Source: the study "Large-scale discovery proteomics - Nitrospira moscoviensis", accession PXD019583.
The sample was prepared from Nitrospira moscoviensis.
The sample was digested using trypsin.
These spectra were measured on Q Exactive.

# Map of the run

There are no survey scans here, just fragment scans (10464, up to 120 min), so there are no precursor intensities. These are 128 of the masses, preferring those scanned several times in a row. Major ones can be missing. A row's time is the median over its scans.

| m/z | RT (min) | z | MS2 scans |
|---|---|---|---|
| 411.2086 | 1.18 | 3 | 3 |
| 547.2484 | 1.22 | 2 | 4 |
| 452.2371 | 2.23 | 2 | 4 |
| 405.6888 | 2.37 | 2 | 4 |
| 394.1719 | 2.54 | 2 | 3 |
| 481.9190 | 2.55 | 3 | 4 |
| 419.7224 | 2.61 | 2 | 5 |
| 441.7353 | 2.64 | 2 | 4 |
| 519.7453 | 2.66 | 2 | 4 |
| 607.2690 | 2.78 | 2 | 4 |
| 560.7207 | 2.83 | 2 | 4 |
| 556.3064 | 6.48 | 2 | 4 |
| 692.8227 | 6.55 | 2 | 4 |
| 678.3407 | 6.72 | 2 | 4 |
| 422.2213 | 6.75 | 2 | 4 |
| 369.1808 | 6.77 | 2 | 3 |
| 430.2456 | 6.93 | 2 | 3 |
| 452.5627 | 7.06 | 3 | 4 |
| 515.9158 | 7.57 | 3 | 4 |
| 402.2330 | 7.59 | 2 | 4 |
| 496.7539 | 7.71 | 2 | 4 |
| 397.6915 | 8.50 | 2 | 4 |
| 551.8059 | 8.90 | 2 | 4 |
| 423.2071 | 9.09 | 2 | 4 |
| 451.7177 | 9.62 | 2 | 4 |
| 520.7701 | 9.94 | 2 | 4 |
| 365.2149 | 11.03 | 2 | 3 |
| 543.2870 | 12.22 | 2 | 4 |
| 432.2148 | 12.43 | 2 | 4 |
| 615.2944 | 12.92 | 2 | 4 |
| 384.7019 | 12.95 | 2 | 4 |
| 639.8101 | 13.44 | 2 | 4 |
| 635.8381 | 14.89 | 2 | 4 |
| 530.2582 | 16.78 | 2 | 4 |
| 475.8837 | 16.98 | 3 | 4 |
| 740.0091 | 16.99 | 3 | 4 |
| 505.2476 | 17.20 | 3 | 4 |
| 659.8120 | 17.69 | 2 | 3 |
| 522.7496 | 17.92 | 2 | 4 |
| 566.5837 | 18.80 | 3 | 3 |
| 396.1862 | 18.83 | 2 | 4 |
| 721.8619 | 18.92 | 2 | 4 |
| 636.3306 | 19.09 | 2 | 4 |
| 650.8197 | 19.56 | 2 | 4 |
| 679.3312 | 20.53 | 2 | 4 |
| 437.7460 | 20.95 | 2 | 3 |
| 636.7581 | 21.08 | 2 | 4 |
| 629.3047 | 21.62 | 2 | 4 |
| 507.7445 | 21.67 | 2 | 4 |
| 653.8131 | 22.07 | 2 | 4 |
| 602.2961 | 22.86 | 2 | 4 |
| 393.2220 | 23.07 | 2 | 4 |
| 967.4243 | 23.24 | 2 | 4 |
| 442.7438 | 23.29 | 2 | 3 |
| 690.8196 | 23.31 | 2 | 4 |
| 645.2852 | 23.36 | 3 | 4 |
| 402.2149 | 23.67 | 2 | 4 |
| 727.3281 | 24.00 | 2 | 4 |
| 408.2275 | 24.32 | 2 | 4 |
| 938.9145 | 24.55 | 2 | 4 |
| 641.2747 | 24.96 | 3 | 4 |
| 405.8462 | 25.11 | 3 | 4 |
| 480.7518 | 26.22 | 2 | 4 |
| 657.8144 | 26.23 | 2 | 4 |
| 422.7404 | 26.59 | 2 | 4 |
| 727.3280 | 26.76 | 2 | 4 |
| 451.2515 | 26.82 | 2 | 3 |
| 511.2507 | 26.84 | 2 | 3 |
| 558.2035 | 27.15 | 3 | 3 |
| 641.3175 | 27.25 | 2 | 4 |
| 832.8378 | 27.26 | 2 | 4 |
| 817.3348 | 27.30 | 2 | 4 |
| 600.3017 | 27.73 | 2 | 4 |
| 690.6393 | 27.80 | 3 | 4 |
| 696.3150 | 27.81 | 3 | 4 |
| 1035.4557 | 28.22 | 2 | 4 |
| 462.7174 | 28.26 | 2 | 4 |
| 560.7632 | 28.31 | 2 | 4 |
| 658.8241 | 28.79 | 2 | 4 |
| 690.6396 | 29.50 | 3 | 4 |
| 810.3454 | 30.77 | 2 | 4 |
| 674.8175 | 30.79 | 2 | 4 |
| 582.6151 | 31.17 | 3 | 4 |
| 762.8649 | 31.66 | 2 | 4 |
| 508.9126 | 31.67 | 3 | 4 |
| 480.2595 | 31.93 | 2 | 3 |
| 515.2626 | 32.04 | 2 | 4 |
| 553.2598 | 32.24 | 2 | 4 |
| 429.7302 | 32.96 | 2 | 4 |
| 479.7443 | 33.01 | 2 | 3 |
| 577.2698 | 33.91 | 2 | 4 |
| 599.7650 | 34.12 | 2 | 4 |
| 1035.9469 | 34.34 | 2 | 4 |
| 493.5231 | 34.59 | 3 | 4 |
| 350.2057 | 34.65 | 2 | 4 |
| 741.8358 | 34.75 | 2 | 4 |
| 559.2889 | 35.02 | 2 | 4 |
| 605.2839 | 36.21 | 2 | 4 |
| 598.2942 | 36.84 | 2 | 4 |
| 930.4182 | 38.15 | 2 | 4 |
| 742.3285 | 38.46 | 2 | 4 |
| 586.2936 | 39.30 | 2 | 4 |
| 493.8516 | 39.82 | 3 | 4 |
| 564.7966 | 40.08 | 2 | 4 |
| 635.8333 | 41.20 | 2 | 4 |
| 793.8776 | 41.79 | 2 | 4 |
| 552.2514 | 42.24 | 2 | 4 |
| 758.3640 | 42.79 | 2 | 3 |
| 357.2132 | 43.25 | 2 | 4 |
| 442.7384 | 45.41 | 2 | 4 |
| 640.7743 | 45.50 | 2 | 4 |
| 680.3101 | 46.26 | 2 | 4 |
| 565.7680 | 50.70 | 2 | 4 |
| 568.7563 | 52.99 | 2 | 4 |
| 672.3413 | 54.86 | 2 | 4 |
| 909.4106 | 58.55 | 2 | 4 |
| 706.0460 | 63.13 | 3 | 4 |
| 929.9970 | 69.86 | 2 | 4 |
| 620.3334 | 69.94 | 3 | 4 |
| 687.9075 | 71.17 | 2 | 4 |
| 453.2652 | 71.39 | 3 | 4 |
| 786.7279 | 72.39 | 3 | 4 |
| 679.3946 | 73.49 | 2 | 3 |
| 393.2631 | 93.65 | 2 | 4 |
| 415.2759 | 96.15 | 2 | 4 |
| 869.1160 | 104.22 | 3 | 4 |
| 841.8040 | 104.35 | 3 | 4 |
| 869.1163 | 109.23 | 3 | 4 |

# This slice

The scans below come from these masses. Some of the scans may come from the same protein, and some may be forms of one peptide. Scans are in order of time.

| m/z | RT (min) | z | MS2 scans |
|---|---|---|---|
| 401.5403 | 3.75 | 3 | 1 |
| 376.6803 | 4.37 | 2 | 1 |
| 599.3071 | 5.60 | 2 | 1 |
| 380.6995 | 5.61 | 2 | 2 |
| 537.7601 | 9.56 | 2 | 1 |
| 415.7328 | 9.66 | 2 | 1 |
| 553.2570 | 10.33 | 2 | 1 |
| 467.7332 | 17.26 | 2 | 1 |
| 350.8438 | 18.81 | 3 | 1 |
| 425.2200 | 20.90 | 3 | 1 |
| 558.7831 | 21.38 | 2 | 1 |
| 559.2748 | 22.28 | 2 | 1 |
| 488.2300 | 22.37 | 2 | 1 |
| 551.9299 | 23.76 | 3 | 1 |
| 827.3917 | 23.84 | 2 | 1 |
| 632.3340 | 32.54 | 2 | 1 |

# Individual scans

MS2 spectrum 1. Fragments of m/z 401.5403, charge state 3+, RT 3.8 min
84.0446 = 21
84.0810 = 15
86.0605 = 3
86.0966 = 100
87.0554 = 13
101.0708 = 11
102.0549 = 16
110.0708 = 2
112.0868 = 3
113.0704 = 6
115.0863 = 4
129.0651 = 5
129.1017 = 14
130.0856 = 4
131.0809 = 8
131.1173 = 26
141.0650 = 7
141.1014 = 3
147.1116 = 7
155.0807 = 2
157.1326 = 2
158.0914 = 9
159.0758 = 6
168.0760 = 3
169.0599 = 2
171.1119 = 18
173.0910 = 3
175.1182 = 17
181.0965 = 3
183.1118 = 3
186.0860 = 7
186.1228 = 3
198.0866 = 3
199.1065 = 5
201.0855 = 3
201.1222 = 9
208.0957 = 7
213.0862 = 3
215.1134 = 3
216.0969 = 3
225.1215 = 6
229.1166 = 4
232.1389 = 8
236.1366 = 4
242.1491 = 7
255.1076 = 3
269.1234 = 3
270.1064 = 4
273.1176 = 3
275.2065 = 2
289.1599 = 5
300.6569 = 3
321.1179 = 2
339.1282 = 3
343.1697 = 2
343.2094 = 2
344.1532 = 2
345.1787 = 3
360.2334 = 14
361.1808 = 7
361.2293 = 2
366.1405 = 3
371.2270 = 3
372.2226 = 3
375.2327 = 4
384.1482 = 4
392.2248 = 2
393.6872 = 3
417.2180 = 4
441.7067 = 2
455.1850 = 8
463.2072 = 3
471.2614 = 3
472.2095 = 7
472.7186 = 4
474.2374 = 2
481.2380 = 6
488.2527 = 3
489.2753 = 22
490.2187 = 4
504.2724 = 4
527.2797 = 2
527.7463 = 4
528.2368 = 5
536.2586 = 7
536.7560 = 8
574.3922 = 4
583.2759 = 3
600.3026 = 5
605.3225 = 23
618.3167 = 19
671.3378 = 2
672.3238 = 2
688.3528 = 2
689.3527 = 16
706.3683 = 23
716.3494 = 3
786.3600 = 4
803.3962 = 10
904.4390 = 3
Possible peptides:
#1 LQGTNAEEGRK - 99%
Assignments: 147.1116 -> y1, 360.2334 -> y3, 489.2753 -> y4, 618.3167 -> y5, 689.3527 -> y6, 345.1787 -> y6(2+), 803.3962 -> y7, 904.4390 -> y8, 481.2380 -> y9(2+), 242.1491 -> b2, 129.1017 -> y1-H2O, 130.0856 -> y1-NH3, 343.2094 -> y3-NH3, 471.2614 -> y4-H2O, 236.1366 -> y4-H2O(2+), 600.3026 -> y5-H2O, 300.6569 -> y5-H2O(2+), 671.3378 -> y6-H2O, 672.3238 -> y6-NH3, 393.6872 -> y7-NH3(2+), 472.7186 -> y9-NH3(2+), 536.2586 -> y10-H2O(2+), 536.7560 -> y10-NH3(2+), 225.1215 -> b2-NH3, 255.1076 -> internal-GTN-H2O, 273.1176 -> internal-GTN, 343.1697 -> internal-EGR, 344.1532 -> internal-GTNA, 472.2095 -> internal-EEGR, 84.0446 -> immonium E-H2O, 84.0810 -> immonium K-NH3, 86.0966 -> immonium L/I, 87.0554 -> immonium N, 101.0708 -> immonium Q, 102.0549 -> immonium E, 112.0868 -> immonium R-NH3

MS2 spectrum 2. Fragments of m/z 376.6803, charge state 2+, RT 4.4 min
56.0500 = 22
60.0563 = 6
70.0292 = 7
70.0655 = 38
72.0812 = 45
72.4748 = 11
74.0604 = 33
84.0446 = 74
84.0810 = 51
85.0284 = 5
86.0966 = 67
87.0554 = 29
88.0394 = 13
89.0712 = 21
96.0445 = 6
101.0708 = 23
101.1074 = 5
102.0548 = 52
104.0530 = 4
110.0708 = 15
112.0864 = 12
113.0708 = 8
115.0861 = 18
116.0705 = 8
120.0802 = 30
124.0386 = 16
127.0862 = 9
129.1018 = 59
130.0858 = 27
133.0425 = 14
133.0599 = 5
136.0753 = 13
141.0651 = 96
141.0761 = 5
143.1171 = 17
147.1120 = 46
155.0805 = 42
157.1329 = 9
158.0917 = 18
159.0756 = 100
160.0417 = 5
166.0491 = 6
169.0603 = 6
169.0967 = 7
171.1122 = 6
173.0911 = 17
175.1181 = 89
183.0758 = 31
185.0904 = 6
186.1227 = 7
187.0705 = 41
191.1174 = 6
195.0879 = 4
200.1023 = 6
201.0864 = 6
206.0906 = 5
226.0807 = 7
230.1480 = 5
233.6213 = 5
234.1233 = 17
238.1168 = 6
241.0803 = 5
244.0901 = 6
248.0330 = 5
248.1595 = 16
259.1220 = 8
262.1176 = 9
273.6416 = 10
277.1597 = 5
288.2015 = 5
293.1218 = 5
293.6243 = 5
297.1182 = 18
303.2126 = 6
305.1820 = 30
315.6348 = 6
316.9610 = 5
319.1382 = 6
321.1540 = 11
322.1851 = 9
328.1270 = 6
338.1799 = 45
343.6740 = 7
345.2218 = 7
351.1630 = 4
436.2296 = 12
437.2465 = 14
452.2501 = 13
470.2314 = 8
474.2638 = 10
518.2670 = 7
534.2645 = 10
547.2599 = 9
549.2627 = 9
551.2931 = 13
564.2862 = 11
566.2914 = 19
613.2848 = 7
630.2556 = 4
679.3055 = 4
Possible peptides:
#1 GENFGTK - 90%
Assignments: 147.1120 -> y1, 248.1595 -> y2, 305.1820 -> y3, 452.2501 -> y4, 566.2914 -> y5, 187.0705 -> b2, 129.1018 -> y1-H2O, 130.0858 -> y1-NH3, 230.1480 -> y2-H2O, 549.2627 -> y5-NH3, 169.0603 -> b2-H2O, 159.0756 -> a2, 74.0604 -> immonium T, 84.0446 -> immonium E-H2O, 84.0810 -> immonium K-NH3, 87.0554 -> immonium N, 101.1074 -> immonium K, 102.0548 -> immonium E, 120.0802 -> immonium F

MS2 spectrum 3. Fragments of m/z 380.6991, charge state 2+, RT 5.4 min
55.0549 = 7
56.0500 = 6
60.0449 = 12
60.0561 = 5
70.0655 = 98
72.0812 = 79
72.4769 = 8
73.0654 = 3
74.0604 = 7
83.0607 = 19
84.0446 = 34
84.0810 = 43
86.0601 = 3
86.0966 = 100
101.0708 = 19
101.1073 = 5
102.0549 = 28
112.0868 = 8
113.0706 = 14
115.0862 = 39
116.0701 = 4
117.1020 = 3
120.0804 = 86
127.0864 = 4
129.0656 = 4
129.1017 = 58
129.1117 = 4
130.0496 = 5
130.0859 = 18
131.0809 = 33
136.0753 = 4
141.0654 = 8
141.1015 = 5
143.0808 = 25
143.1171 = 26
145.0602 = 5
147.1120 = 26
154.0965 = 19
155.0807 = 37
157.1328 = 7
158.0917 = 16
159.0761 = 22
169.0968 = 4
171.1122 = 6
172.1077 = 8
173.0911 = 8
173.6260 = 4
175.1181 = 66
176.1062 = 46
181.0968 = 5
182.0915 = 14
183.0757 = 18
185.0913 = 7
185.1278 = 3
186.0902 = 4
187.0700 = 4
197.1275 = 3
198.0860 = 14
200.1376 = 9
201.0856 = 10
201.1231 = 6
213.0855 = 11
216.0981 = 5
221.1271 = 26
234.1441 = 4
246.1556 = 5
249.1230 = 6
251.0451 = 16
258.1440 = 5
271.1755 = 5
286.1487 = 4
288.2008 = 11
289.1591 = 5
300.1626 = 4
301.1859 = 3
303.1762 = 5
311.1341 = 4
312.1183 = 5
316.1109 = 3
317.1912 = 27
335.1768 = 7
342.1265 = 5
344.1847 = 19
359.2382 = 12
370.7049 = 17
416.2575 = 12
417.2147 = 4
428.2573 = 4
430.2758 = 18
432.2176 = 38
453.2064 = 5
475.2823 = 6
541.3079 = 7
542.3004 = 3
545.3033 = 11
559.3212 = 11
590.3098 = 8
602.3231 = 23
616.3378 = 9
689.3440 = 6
Possible peptides:
#1 ASGIDAAR - 99%
Assignments: 175.1181 -> y1, 246.1556 -> y2, 317.1912 -> y3, 432.2176 -> y4, 545.3033 -> y5, 602.3231 -> y6, 159.0761 -> b2, 216.0981 -> b3, 158.0917 -> y1-NH3, 300.1626 -> y3-NH3, 141.0654 -> b2-H2O, 198.0860 -> b3-H2O, 131.0809 -> a2, 258.1440 -> internal-SGI, 60.0449 -> immonium S, 86.0966 -> immonium L/I, 112.0868 -> immonium R-NH3, 129.1117 -> immonium R

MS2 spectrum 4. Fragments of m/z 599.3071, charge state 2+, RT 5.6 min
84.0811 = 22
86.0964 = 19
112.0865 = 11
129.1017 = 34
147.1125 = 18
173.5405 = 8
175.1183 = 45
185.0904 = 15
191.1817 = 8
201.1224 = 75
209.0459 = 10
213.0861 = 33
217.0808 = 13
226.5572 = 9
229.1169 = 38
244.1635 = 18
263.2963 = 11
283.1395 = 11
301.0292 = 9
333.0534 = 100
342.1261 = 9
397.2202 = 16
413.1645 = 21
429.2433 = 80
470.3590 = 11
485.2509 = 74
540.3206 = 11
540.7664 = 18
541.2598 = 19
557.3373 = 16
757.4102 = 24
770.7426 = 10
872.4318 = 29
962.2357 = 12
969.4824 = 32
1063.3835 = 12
Possible peptides:
#1 VEPDEAKPGQK - 99%
Assignments: 147.1125 -> y1, 429.2433 -> y4, 557.3373 -> y5, 757.4102 -> y7, 872.4318 -> y8, 969.4824 -> y9, 485.2509 -> y9(2+), 229.1169 -> b2, 129.1017 -> y1-H2O, 540.7664 -> y10-H2O(2+), 541.2598 -> y10-NH3(2+), 201.1224 -> a2, 185.0904 -> internal-PD-CO, 213.0861 -> internal-PD, 283.1395 -> internal-PGQ, 342.1261 -> internal-EPD, 413.1645 -> internal-PDEA, 84.0811 -> immonium K-NH3

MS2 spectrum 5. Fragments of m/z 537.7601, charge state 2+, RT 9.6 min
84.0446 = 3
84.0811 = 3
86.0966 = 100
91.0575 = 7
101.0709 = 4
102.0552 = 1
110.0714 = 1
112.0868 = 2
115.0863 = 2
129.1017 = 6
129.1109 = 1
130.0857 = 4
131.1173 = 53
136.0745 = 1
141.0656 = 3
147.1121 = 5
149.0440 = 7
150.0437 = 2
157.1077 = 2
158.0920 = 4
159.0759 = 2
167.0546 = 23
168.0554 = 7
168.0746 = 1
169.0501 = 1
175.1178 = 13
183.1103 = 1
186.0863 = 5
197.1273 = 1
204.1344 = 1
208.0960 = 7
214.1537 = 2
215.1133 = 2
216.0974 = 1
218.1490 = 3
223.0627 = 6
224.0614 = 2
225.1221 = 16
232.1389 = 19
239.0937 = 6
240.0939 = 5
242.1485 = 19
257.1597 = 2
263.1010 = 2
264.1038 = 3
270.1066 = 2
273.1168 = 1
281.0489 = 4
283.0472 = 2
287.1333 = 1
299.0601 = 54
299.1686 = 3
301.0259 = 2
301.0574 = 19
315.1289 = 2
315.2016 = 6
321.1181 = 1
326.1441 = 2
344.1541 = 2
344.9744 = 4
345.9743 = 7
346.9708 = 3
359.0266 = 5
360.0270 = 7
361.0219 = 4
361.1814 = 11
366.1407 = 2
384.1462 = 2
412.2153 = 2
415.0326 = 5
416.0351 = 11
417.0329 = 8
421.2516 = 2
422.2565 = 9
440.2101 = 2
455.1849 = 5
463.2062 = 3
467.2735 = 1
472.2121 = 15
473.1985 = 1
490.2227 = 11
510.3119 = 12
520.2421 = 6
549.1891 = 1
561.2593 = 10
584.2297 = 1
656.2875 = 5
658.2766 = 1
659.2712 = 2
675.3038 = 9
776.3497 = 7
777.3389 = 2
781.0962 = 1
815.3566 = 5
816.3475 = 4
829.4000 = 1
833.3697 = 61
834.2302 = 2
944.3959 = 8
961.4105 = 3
Compared with scan 1, this peptide measures about 128.09 Da lighter. Shared peaks include scan 1's b2. Shifted by that mass: that scan's y3 to 232.1389 (y2 here), y4 to 361.1814 (y3 here), y5 to 490.2227 (y4 here), y6 to 561.2593 (y5 here), y7 to 675.3038 (y6 here).
Possible peptides:
#1 LQGTNAEEGR - 99%
Assignments: 175.1178 -> y1, 232.1389 -> y2, 361.1814 -> y3, 490.2227 -> y4, 561.2593 -> y5, 675.3038 -> y6, 776.3497 -> y7, 833.3697 -> y8, 242.1485 -> b2, 299.1686 -> b3, 157.1077 -> y1-H2O, 158.0920 -> y1-NH3, 215.1133 -> y2-NH3, 344.1541 -> y3-NH3, 472.2121 -> y4-H2O, 473.1985 -> y4-NH3, 658.2766 -> y6-NH3, 815.3566 -> y8-H2O, 816.3475 -> y8-NH3, 944.3959 -> y9-NH3, 225.1221 -> b2-NH3, 214.1537 -> a2, 141.0656 -> internal-GT-H2O, 159.0759 -> internal-GT, 186.0863 -> internal-QG, 216.0974 -> internal-TN, 273.1168 -> internal-GTN, 287.1333 -> internal-QGT, 315.1289 -> internal-NAE, 84.0446 -> immonium E-H2O, 86.0966 -> immonium L/I, 101.0709 -> immonium Q, 102.0552 -> immonium E, 112.0868 -> immonium R-NH3

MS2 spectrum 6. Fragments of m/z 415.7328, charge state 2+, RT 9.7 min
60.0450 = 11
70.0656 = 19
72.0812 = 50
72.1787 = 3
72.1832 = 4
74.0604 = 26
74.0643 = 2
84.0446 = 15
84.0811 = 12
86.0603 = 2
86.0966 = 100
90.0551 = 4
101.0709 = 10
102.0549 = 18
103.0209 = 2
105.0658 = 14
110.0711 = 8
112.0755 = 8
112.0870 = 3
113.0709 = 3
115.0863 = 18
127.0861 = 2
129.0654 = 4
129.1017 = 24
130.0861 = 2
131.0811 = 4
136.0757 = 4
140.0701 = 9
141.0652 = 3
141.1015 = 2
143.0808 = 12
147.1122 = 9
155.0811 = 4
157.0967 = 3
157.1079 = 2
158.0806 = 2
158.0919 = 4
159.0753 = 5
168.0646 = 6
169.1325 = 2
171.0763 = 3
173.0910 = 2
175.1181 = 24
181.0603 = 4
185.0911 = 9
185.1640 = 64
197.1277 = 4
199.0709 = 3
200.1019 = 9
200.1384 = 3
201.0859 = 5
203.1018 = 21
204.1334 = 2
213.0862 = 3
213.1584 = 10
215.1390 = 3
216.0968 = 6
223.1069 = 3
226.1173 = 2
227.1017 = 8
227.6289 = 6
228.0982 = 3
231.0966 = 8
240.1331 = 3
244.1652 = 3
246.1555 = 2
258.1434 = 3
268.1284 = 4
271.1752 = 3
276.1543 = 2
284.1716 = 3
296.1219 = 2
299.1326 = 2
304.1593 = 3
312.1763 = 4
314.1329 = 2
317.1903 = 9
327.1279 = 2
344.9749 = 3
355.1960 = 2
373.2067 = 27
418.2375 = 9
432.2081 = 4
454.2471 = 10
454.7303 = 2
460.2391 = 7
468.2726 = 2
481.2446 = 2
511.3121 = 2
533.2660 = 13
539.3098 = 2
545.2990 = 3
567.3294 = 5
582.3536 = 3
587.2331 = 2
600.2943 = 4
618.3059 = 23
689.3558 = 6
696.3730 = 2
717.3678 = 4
Possible peptides:
#1 LVGTSPEK - 90%
Assignments: 147.1122 -> y1, 276.1543 -> y2, 373.2067 -> y3, 460.2391 -> y4, 618.3059 -> y6, 717.3678 -> y7, 213.1584 -> b2, 129.1017 -> y1-H2O, 130.0861 -> y1-NH3, 258.1434 -> y2-H2O, 355.1960 -> y3-H2O, 600.2943 -> y6-H2O, 185.1640 -> a2, 296.1219 -> internal-SPE-H2O, 314.1329 -> internal-SPE, 60.0450 -> immonium S, 70.0656 -> immonium P, 72.0812 -> immonium V, 74.0604 -> immonium T, 84.0446 -> immonium E-H2O, 84.0811 -> immonium K-NH3, 86.0966 -> immonium L/I, 102.0549 -> immonium E
Likely interfering peptide: TESQTELHAAR (3+, m/z 414.87): 175.1181 -> y1, 231.0966 -> b2, 246.1555 -> y2, 317.1903 -> y3, 454.2471 -> y4, 567.3294 -> y5, 696.3730 -> y6

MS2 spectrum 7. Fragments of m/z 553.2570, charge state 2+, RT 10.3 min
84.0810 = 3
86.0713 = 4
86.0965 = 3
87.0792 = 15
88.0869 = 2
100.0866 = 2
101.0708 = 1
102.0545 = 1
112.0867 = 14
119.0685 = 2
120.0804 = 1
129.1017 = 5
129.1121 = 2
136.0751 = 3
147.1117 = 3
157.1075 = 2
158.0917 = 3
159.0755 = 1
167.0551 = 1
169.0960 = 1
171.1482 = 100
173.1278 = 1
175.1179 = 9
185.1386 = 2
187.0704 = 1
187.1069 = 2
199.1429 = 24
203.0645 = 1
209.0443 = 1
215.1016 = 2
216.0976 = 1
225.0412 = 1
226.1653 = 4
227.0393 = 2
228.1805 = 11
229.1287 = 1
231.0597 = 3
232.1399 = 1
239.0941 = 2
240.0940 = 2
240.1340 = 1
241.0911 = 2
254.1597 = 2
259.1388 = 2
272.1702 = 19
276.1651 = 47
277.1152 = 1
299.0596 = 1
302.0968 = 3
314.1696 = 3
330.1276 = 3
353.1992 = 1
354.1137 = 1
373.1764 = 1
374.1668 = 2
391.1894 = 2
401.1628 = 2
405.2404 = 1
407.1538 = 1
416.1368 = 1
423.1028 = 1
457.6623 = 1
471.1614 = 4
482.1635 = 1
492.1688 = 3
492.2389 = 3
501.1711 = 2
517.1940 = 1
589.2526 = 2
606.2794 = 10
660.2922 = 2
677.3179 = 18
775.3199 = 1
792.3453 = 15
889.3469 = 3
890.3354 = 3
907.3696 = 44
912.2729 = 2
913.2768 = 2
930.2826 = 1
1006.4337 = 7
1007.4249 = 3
Possible peptides:
#1 VVDDANTDTR - 99%
Assignments: 175.1179 -> y1, 276.1651 -> y2, 391.1894 -> y3, 492.2389 -> y4, 606.2794 -> y5, 677.3179 -> y6, 792.3453 -> y7, 907.3696 -> y8, 1006.4337 -> y9, 199.1429 -> b2, 314.1696 -> b3, 157.1075 -> y1-H2O, 158.0917 -> y1-NH3, 259.1388 -> y2-NH3, 373.1764 -> y3-H2O, 374.1668 -> y3-NH3, 589.2526 -> y5-NH3, 660.2922 -> y6-NH3, 775.3199 -> y7-NH3, 890.3354 -> y8-NH3, 171.1482 -> a2, 159.0755 -> internal-DA-CO, 187.0704 -> internal-DA, 187.1069 -> internal-VD-CO, 203.0645 -> internal-DD-CO, 215.1016 -> internal-VD, 216.0976 -> internal-NT, 231.0597 -> internal-DD, 302.0968 -> internal-DDA, 330.1276 -> internal-VDD, 401.1628 -> internal-VDDA, 416.1368 -> internal-DDAN, 112.0867 -> immonium R-NH3, 129.1121 -> immonium R

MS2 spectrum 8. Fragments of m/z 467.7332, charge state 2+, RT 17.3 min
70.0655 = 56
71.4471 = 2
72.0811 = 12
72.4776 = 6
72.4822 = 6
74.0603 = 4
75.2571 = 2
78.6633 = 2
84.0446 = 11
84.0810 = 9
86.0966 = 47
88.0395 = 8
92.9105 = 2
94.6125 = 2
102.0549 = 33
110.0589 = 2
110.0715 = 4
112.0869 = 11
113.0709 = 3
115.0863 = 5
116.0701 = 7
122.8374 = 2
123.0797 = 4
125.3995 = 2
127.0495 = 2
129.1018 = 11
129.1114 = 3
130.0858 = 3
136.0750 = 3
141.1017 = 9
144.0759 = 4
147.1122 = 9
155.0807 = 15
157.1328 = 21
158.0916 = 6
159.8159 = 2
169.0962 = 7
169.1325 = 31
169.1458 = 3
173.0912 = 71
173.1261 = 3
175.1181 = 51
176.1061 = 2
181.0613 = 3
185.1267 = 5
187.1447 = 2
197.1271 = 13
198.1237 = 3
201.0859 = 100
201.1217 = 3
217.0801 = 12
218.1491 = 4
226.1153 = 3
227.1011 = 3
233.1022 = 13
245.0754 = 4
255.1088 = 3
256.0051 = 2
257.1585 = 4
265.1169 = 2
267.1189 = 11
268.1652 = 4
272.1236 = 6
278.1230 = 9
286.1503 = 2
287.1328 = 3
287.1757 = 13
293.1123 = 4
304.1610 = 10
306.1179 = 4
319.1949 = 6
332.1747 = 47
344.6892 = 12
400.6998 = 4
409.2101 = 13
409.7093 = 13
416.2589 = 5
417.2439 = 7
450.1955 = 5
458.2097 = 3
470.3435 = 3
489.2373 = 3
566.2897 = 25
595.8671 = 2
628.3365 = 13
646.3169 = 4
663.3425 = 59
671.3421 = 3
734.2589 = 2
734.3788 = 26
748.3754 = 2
Possible peptides:
#1 AEAPVYER - 95%
Assignments: 175.1181 -> y1, 304.1610 -> y2, 566.2897 -> y4, 663.3425 -> y5, 332.1747 -> y5(2+), 734.3788 -> y6, 201.0859 -> b2, 272.1236 -> b3, 158.0916 -> y1-NH3, 286.1503 -> y2-H2O, 287.1328 -> y2-NH3, 450.1955 -> y3-NH3, 646.3169 -> y5-NH3, 173.0912 -> a2, 141.1017 -> internal-AP-CO, 169.0962 -> internal-AP, 169.1325 -> internal-PV-CO, 197.1271 -> internal-PV, 265.1169 -> internal-YE-CO, 268.1652 -> internal-APV, 293.1123 -> internal-YE, 70.0655 -> immonium P, 72.0811 -> immonium V, 84.0446 -> immonium E-H2O, 102.0549 -> immonium E, 112.0869 -> immonium R-NH3, 129.1114 -> immonium R, 136.0750 -> immonium Y

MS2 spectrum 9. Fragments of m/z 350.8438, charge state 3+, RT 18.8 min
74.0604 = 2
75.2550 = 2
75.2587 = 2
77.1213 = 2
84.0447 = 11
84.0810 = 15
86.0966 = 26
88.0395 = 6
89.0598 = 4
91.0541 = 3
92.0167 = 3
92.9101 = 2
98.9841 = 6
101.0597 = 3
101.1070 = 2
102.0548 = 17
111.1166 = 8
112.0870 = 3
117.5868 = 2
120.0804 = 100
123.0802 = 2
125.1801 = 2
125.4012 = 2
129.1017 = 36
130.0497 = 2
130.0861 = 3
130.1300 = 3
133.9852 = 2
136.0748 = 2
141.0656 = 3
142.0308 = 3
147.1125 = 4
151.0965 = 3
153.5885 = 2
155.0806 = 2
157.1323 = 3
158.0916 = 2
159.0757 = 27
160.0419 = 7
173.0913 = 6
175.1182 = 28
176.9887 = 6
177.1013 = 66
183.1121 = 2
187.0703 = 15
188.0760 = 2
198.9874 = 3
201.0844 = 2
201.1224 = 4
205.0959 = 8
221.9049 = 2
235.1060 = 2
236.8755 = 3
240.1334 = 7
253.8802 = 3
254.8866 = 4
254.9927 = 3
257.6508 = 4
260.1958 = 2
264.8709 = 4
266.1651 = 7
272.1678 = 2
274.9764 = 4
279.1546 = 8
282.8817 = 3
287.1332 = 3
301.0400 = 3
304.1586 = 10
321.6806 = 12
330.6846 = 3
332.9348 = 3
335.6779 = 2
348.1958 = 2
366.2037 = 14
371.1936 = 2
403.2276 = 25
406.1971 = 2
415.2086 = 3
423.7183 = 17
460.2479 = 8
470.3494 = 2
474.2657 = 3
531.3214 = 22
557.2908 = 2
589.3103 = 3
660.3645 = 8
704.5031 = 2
Possible peptides:
#1 GFDAEKVER - 99%
Assignments: 175.1182 -> y1, 304.1586 -> y2, 403.2276 -> y3, 531.3214 -> y4, 266.1651 -> y4(2+), 660.3645 -> y5, 330.6846 -> y5(2+), 366.2037 -> y6(2+), 423.7183 -> y7(2+), 205.0959 -> b2, 158.0916 -> y1-NH3, 287.1332 -> y2-NH3, 257.6508 -> y4-NH3(2+), 321.6806 -> y5-H2O(2+), 415.2086 -> y7-NH3(2+), 177.1013 -> a2, 159.0757 -> internal-DA-CO, 173.0913 -> internal-AE-CO, 187.0703 -> internal-DA, 201.0844 -> internal-AE, 84.0447 -> immonium E-H2O, 84.0810 -> immonium K-NH3, 88.0395 -> immonium D, 101.1070 -> immonium K, 102.0548 -> immonium E, 112.0870 -> immonium R-NH3, 120.0804 -> immonium F, 188.0760 -> internal-DA iso1

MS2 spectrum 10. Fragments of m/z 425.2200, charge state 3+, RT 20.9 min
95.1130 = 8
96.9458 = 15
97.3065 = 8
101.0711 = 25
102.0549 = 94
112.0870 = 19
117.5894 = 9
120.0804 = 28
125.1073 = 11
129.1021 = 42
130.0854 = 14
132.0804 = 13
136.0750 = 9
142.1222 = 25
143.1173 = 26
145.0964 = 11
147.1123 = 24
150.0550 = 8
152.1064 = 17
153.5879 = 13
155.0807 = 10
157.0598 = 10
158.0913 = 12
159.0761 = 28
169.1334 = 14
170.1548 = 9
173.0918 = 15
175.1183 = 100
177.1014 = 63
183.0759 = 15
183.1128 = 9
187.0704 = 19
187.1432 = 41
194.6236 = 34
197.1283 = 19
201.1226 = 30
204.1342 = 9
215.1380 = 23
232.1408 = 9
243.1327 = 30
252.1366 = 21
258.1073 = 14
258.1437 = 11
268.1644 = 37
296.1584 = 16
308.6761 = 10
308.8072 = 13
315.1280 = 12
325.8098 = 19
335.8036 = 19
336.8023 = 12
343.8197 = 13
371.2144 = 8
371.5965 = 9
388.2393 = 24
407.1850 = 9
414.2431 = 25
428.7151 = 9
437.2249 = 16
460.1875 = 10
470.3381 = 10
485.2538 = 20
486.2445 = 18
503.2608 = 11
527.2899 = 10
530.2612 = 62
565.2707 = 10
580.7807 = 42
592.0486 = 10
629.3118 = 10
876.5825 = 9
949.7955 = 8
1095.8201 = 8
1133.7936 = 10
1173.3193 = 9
Possible peptides:
#1 LTGEQEIN[Deamidated]GRR - 99%
Assignments: 175.1183 -> y1, 388.2393 -> y3, 194.6236 -> y3(2+), 503.2608 -> y4, 252.1366 -> y4(2+), 308.6761 -> y5(2+), 437.2249 -> y7(2+), 530.2612 -> y9(2+), 580.7807 -> y10(2+), 215.1380 -> b2, 158.0913 -> y1-NH3, 371.2144 -> y3-NH3, 485.2538 -> y4-H2O, 486.2445 -> y4-NH3, 428.7151 -> y7-NH3(2+), 197.1283 -> b2-H2O, 187.1432 -> a2, 315.1280 -> internal-GEQ, 101.0711 -> immonium Q, 102.0549 -> immonium E, 112.0870 -> immonium R-NH3

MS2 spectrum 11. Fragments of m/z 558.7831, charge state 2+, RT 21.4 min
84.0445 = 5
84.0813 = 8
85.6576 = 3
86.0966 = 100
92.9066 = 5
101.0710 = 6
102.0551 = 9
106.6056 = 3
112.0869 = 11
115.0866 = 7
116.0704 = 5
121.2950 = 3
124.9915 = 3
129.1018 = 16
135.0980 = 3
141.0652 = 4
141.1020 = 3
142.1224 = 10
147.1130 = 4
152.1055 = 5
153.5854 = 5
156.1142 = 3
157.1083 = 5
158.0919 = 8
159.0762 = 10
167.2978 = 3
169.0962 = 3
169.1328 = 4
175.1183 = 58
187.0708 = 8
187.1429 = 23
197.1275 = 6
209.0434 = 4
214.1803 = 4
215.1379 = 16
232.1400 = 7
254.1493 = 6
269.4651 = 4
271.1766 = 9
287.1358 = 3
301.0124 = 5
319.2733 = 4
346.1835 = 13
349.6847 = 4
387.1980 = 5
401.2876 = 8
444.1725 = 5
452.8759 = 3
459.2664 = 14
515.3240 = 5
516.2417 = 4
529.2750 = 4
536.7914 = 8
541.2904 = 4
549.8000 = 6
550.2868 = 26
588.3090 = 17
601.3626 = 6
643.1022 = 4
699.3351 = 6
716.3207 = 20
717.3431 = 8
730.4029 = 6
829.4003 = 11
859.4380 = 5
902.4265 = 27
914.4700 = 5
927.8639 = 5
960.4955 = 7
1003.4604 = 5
Against scan 10, the neutral mass is about 157.09 Da lighter. Shared peaks include scan 10's b2 and y1. Shifted by that mass: scan 10's y4 to 346.1835 (y3 here).
Possible peptides:
#1 LTGEQEINGR - 99%
Assignments: 175.1183 -> y1, 232.1400 -> y2, 346.1835 -> y3, 459.2664 -> y4, 588.3090 -> y5, 902.4265 -> y8, 215.1379 -> b2, 157.1083 -> y1-H2O, 158.0919 -> y1-NH3, 699.3351 -> y6-NH3, 349.6847 -> y6-H2O(2+), 197.1275 -> b2-H2O, 254.1493 -> b3-H2O, 187.1429 -> a2, 141.0652 -> internal-TG-H2O, 159.0762 -> internal-TG, 187.0708 -> internal-GE, 444.1725 -> internal-GEQE, 84.0445 -> immonium E-H2O, 86.0966 -> immonium L/I, 101.0710 -> immonium Q, 102.0551 -> immonium E, 112.0869 -> immonium R-NH3

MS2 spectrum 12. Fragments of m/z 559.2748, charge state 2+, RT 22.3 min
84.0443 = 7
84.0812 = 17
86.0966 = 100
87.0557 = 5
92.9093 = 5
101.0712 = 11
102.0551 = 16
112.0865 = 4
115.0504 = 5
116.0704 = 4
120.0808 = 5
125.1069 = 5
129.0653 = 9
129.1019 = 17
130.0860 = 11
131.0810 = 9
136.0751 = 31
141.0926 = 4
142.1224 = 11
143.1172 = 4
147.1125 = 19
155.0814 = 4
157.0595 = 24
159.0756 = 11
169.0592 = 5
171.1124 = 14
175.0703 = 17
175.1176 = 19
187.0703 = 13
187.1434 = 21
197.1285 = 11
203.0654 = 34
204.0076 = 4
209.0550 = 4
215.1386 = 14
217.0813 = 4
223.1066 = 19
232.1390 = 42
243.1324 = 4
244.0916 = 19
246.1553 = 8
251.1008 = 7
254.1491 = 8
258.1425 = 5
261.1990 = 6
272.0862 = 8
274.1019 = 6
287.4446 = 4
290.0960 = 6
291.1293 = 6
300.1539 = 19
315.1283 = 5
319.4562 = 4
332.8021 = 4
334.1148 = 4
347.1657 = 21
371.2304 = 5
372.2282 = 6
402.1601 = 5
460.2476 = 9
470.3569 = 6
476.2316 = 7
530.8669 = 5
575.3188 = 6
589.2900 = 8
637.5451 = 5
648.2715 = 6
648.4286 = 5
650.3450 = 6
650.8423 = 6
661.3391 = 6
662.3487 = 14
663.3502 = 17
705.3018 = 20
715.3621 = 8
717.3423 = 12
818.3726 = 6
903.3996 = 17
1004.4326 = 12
Relative to scan 11, this peptide measures about 0.98 Da heavier. Recurring here: scan 11's b2, y1 and y2. Moved by the same mass: that scan's y3 to 347.1657, y4 to 460.2476, y5 to 589.2900, y8 to 903.3996.
Possible peptides:
#1 LTGEQEIN[Deamidated]GR - 99%
Assignments: 175.1176 -> y1, 232.1390 -> y2, 347.1657 -> y3, 460.2476 -> y4, 589.2900 -> y5, 717.3423 -> y6, 903.3996 -> y8, 215.1386 -> b2, 197.1285 -> b2-H2O, 254.1491 -> b3-H2O, 187.1434 -> a2, 315.1283 -> internal-GEQ, 84.0443 -> immonium E-H2O, 86.0966 -> immonium L/I, 101.0712 -> immonium Q, 102.0551 -> immonium E, 112.0865 -> immonium R-NH3

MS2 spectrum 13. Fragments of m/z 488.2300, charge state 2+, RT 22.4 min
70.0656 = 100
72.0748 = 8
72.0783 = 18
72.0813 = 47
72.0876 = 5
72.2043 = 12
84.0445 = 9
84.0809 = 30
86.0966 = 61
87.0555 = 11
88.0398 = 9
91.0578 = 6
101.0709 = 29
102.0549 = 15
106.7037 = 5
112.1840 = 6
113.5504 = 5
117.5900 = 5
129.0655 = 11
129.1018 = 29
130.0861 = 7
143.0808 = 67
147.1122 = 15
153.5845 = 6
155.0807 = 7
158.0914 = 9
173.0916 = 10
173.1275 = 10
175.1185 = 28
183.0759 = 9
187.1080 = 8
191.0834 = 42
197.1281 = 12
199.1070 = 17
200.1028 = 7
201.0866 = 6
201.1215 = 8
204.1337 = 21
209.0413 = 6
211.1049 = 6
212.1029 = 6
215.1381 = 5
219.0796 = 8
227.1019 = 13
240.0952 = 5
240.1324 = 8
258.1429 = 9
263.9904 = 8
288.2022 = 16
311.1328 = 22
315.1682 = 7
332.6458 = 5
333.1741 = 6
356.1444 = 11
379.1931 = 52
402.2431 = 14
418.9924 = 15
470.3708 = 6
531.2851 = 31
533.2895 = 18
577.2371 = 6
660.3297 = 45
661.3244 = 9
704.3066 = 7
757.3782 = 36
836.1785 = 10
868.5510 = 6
Possible peptides:
#1 SMPEEINR - 98%
Assignments: 175.1185 -> y1, 402.2431 -> y3, 531.2851 -> y4, 660.3297 -> y5, 757.3782 -> y6, 379.1931 -> y6(2+), 219.0796 -> b2, 158.0914 -> y1-NH3, 191.0834 -> a2, 356.1444 -> internal-PEE, 70.0656 -> immonium P, 84.0445 -> immonium E-H2O, 86.0966 -> immonium L/I, 87.0555 -> immonium N, 102.0549 -> immonium E

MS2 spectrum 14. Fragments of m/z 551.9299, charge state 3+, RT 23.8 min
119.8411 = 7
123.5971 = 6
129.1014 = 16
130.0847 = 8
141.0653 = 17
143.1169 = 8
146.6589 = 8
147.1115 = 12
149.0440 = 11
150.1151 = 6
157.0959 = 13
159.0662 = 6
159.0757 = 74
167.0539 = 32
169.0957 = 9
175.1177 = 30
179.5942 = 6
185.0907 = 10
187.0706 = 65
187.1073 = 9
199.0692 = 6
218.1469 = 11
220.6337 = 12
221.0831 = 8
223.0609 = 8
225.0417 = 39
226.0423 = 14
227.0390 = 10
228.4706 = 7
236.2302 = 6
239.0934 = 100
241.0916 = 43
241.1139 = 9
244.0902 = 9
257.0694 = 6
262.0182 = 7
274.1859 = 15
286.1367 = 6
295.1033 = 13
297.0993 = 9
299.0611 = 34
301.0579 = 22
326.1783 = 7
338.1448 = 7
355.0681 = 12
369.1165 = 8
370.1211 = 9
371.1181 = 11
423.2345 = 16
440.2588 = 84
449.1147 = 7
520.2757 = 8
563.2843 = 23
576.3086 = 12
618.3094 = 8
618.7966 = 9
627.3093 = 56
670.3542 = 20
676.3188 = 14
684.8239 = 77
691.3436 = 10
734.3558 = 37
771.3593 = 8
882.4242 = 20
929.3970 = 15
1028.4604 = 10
Possible peptides:
#1 DAVDQSRPDTEPPAR - 99%
Assignments: 175.1177 -> y1, 440.2588 -> y4, 220.6337 -> y4(2+), 670.3542 -> y6, 882.4242 -> y8, 563.2843 -> y10(2+), 627.3093 -> y11(2+), 684.8239 -> y12(2+), 734.3558 -> y13(2+), 187.0706 -> b2, 286.1367 -> b3, 326.1783 -> y3-NH3, 423.2345 -> y4-NH3, 618.3094 -> y11-H2O(2+), 618.7966 -> y11-NH3(2+), 676.3188 -> y12-NH3(2+), 159.0757 -> a2, 169.0957 -> internal-PA, 244.0902 -> internal-DQ

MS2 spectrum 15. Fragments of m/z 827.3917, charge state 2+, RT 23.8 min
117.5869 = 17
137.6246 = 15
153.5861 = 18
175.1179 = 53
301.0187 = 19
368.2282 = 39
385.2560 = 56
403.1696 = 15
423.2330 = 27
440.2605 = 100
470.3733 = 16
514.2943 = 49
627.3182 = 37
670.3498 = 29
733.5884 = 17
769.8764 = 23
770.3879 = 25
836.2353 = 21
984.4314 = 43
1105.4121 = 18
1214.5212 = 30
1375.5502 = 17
The same neutral mass as scan 14, at another charge and at about the same time. Recurring here: scan 14's y1, y4 and y6.
Possible peptides:
#1 DAVDQSRPDTEPPAR - 90%
Assignments: 175.1179 -> y1, 440.2605 -> y4, 670.3498 -> y6, 769.8764 -> y14(2+), 984.4314 -> b9, 1214.5212 -> b11, 423.2330 -> y4-NH3

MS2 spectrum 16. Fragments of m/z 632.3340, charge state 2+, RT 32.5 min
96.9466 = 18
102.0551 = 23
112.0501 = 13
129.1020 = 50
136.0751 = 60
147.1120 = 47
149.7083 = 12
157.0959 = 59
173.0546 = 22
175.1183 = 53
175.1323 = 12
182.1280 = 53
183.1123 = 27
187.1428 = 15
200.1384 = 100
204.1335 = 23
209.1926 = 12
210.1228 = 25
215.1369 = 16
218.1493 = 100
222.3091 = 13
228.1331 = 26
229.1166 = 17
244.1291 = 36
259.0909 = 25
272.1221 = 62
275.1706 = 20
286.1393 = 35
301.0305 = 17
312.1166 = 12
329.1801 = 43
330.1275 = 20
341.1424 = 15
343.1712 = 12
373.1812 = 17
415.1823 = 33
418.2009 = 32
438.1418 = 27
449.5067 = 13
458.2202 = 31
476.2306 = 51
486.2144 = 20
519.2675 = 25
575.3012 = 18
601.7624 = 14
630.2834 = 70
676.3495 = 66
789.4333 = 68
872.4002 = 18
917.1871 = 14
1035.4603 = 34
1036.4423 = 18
Possible peptides: not identified

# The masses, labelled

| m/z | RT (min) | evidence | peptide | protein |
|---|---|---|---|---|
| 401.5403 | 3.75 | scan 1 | LQGTNAEEGRK | sucC |
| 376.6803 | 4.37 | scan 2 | GENFGTK | IPT/TIG domain-containing protein (A0A0K2G998) |
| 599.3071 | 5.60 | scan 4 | VEPDEAKPGQK | IPT/TIG domain-containing protein (A0A0K2G998) |
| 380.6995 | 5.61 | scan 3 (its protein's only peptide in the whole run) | ASGIDAAR | Putative Glycosyl transferase group 1 (A0A0K2GG46) (rests on one peptide) |
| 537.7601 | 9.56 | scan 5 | LQGTNAEEGR | sucC |
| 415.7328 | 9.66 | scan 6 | LVGTSPEK | UDP-N-acetylglucosamine 2-epimerase-like protein (A0A0K2GFR0) |
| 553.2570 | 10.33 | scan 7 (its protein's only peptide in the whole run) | VVDDANTDTR | BFN domain-containing protein (A0A0K2GB60) (rests on one peptide) |
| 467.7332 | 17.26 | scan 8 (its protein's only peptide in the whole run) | AEAPVYER | Putative Esterase, beta-lactamase family (A0A0K2G814) (rests on one peptide) |
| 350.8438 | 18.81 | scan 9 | GFDAEKVER | IPT/TIG domain-containing protein (A0A0K2G998) |
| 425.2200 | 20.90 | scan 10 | LTGEQEIN[Deamidated]GRR | Putative DNA mismatch repair protein, MutS family (A0A0K2G9H6) |
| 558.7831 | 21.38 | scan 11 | LTGEQEINGR | Putative DNA mismatch repair protein, MutS family (A0A0K2G9H6) |
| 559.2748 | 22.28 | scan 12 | LTGEQEIN[Deamidated]GR | Putative DNA mismatch repair protein, MutS family (A0A0K2G9H6) |
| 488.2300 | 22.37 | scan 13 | SMPEEINR | UDP-N-acetylglucosamine 2-epimerase-like protein (A0A0K2GFR0) |
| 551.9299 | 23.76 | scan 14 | DAVDQSRPDTEPPAR | mazG |
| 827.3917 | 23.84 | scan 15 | DAVDQSRPDTEPPAR | mazG |
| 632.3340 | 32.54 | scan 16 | unassigned | - |

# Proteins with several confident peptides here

- Scans 1 and 5: 2 peptides of Succinate--CoA ligase [ADP-forming] subunit beta (sucC, A0A0K2G945). These scans cover residues 352-362 of its 392 residues.
- Scans 2, 4 and 9: 3 peptides of IPT/TIG domain-containing protein (NITMOv2_1097, A0A0K2G998). These scans cover residues 54-62, 77-87 and 92-98 of its 157 residues.
- Scans 6 and 13: 2 peptides of UDP-N-acetylglucosamine 2-epimerase-like protein (NITMOv2_3399, A0A0K2GFR0). These scans cover residues 127-134 and 326-333 of its 372 residues.
- Scans 10, 11 and 12: 2 peptides of Putative DNA mismatch repair protein, MutS family (NITMOv2_1078, A0A0K2G9H6). These scans cover residues 187-197 of its 612 residues.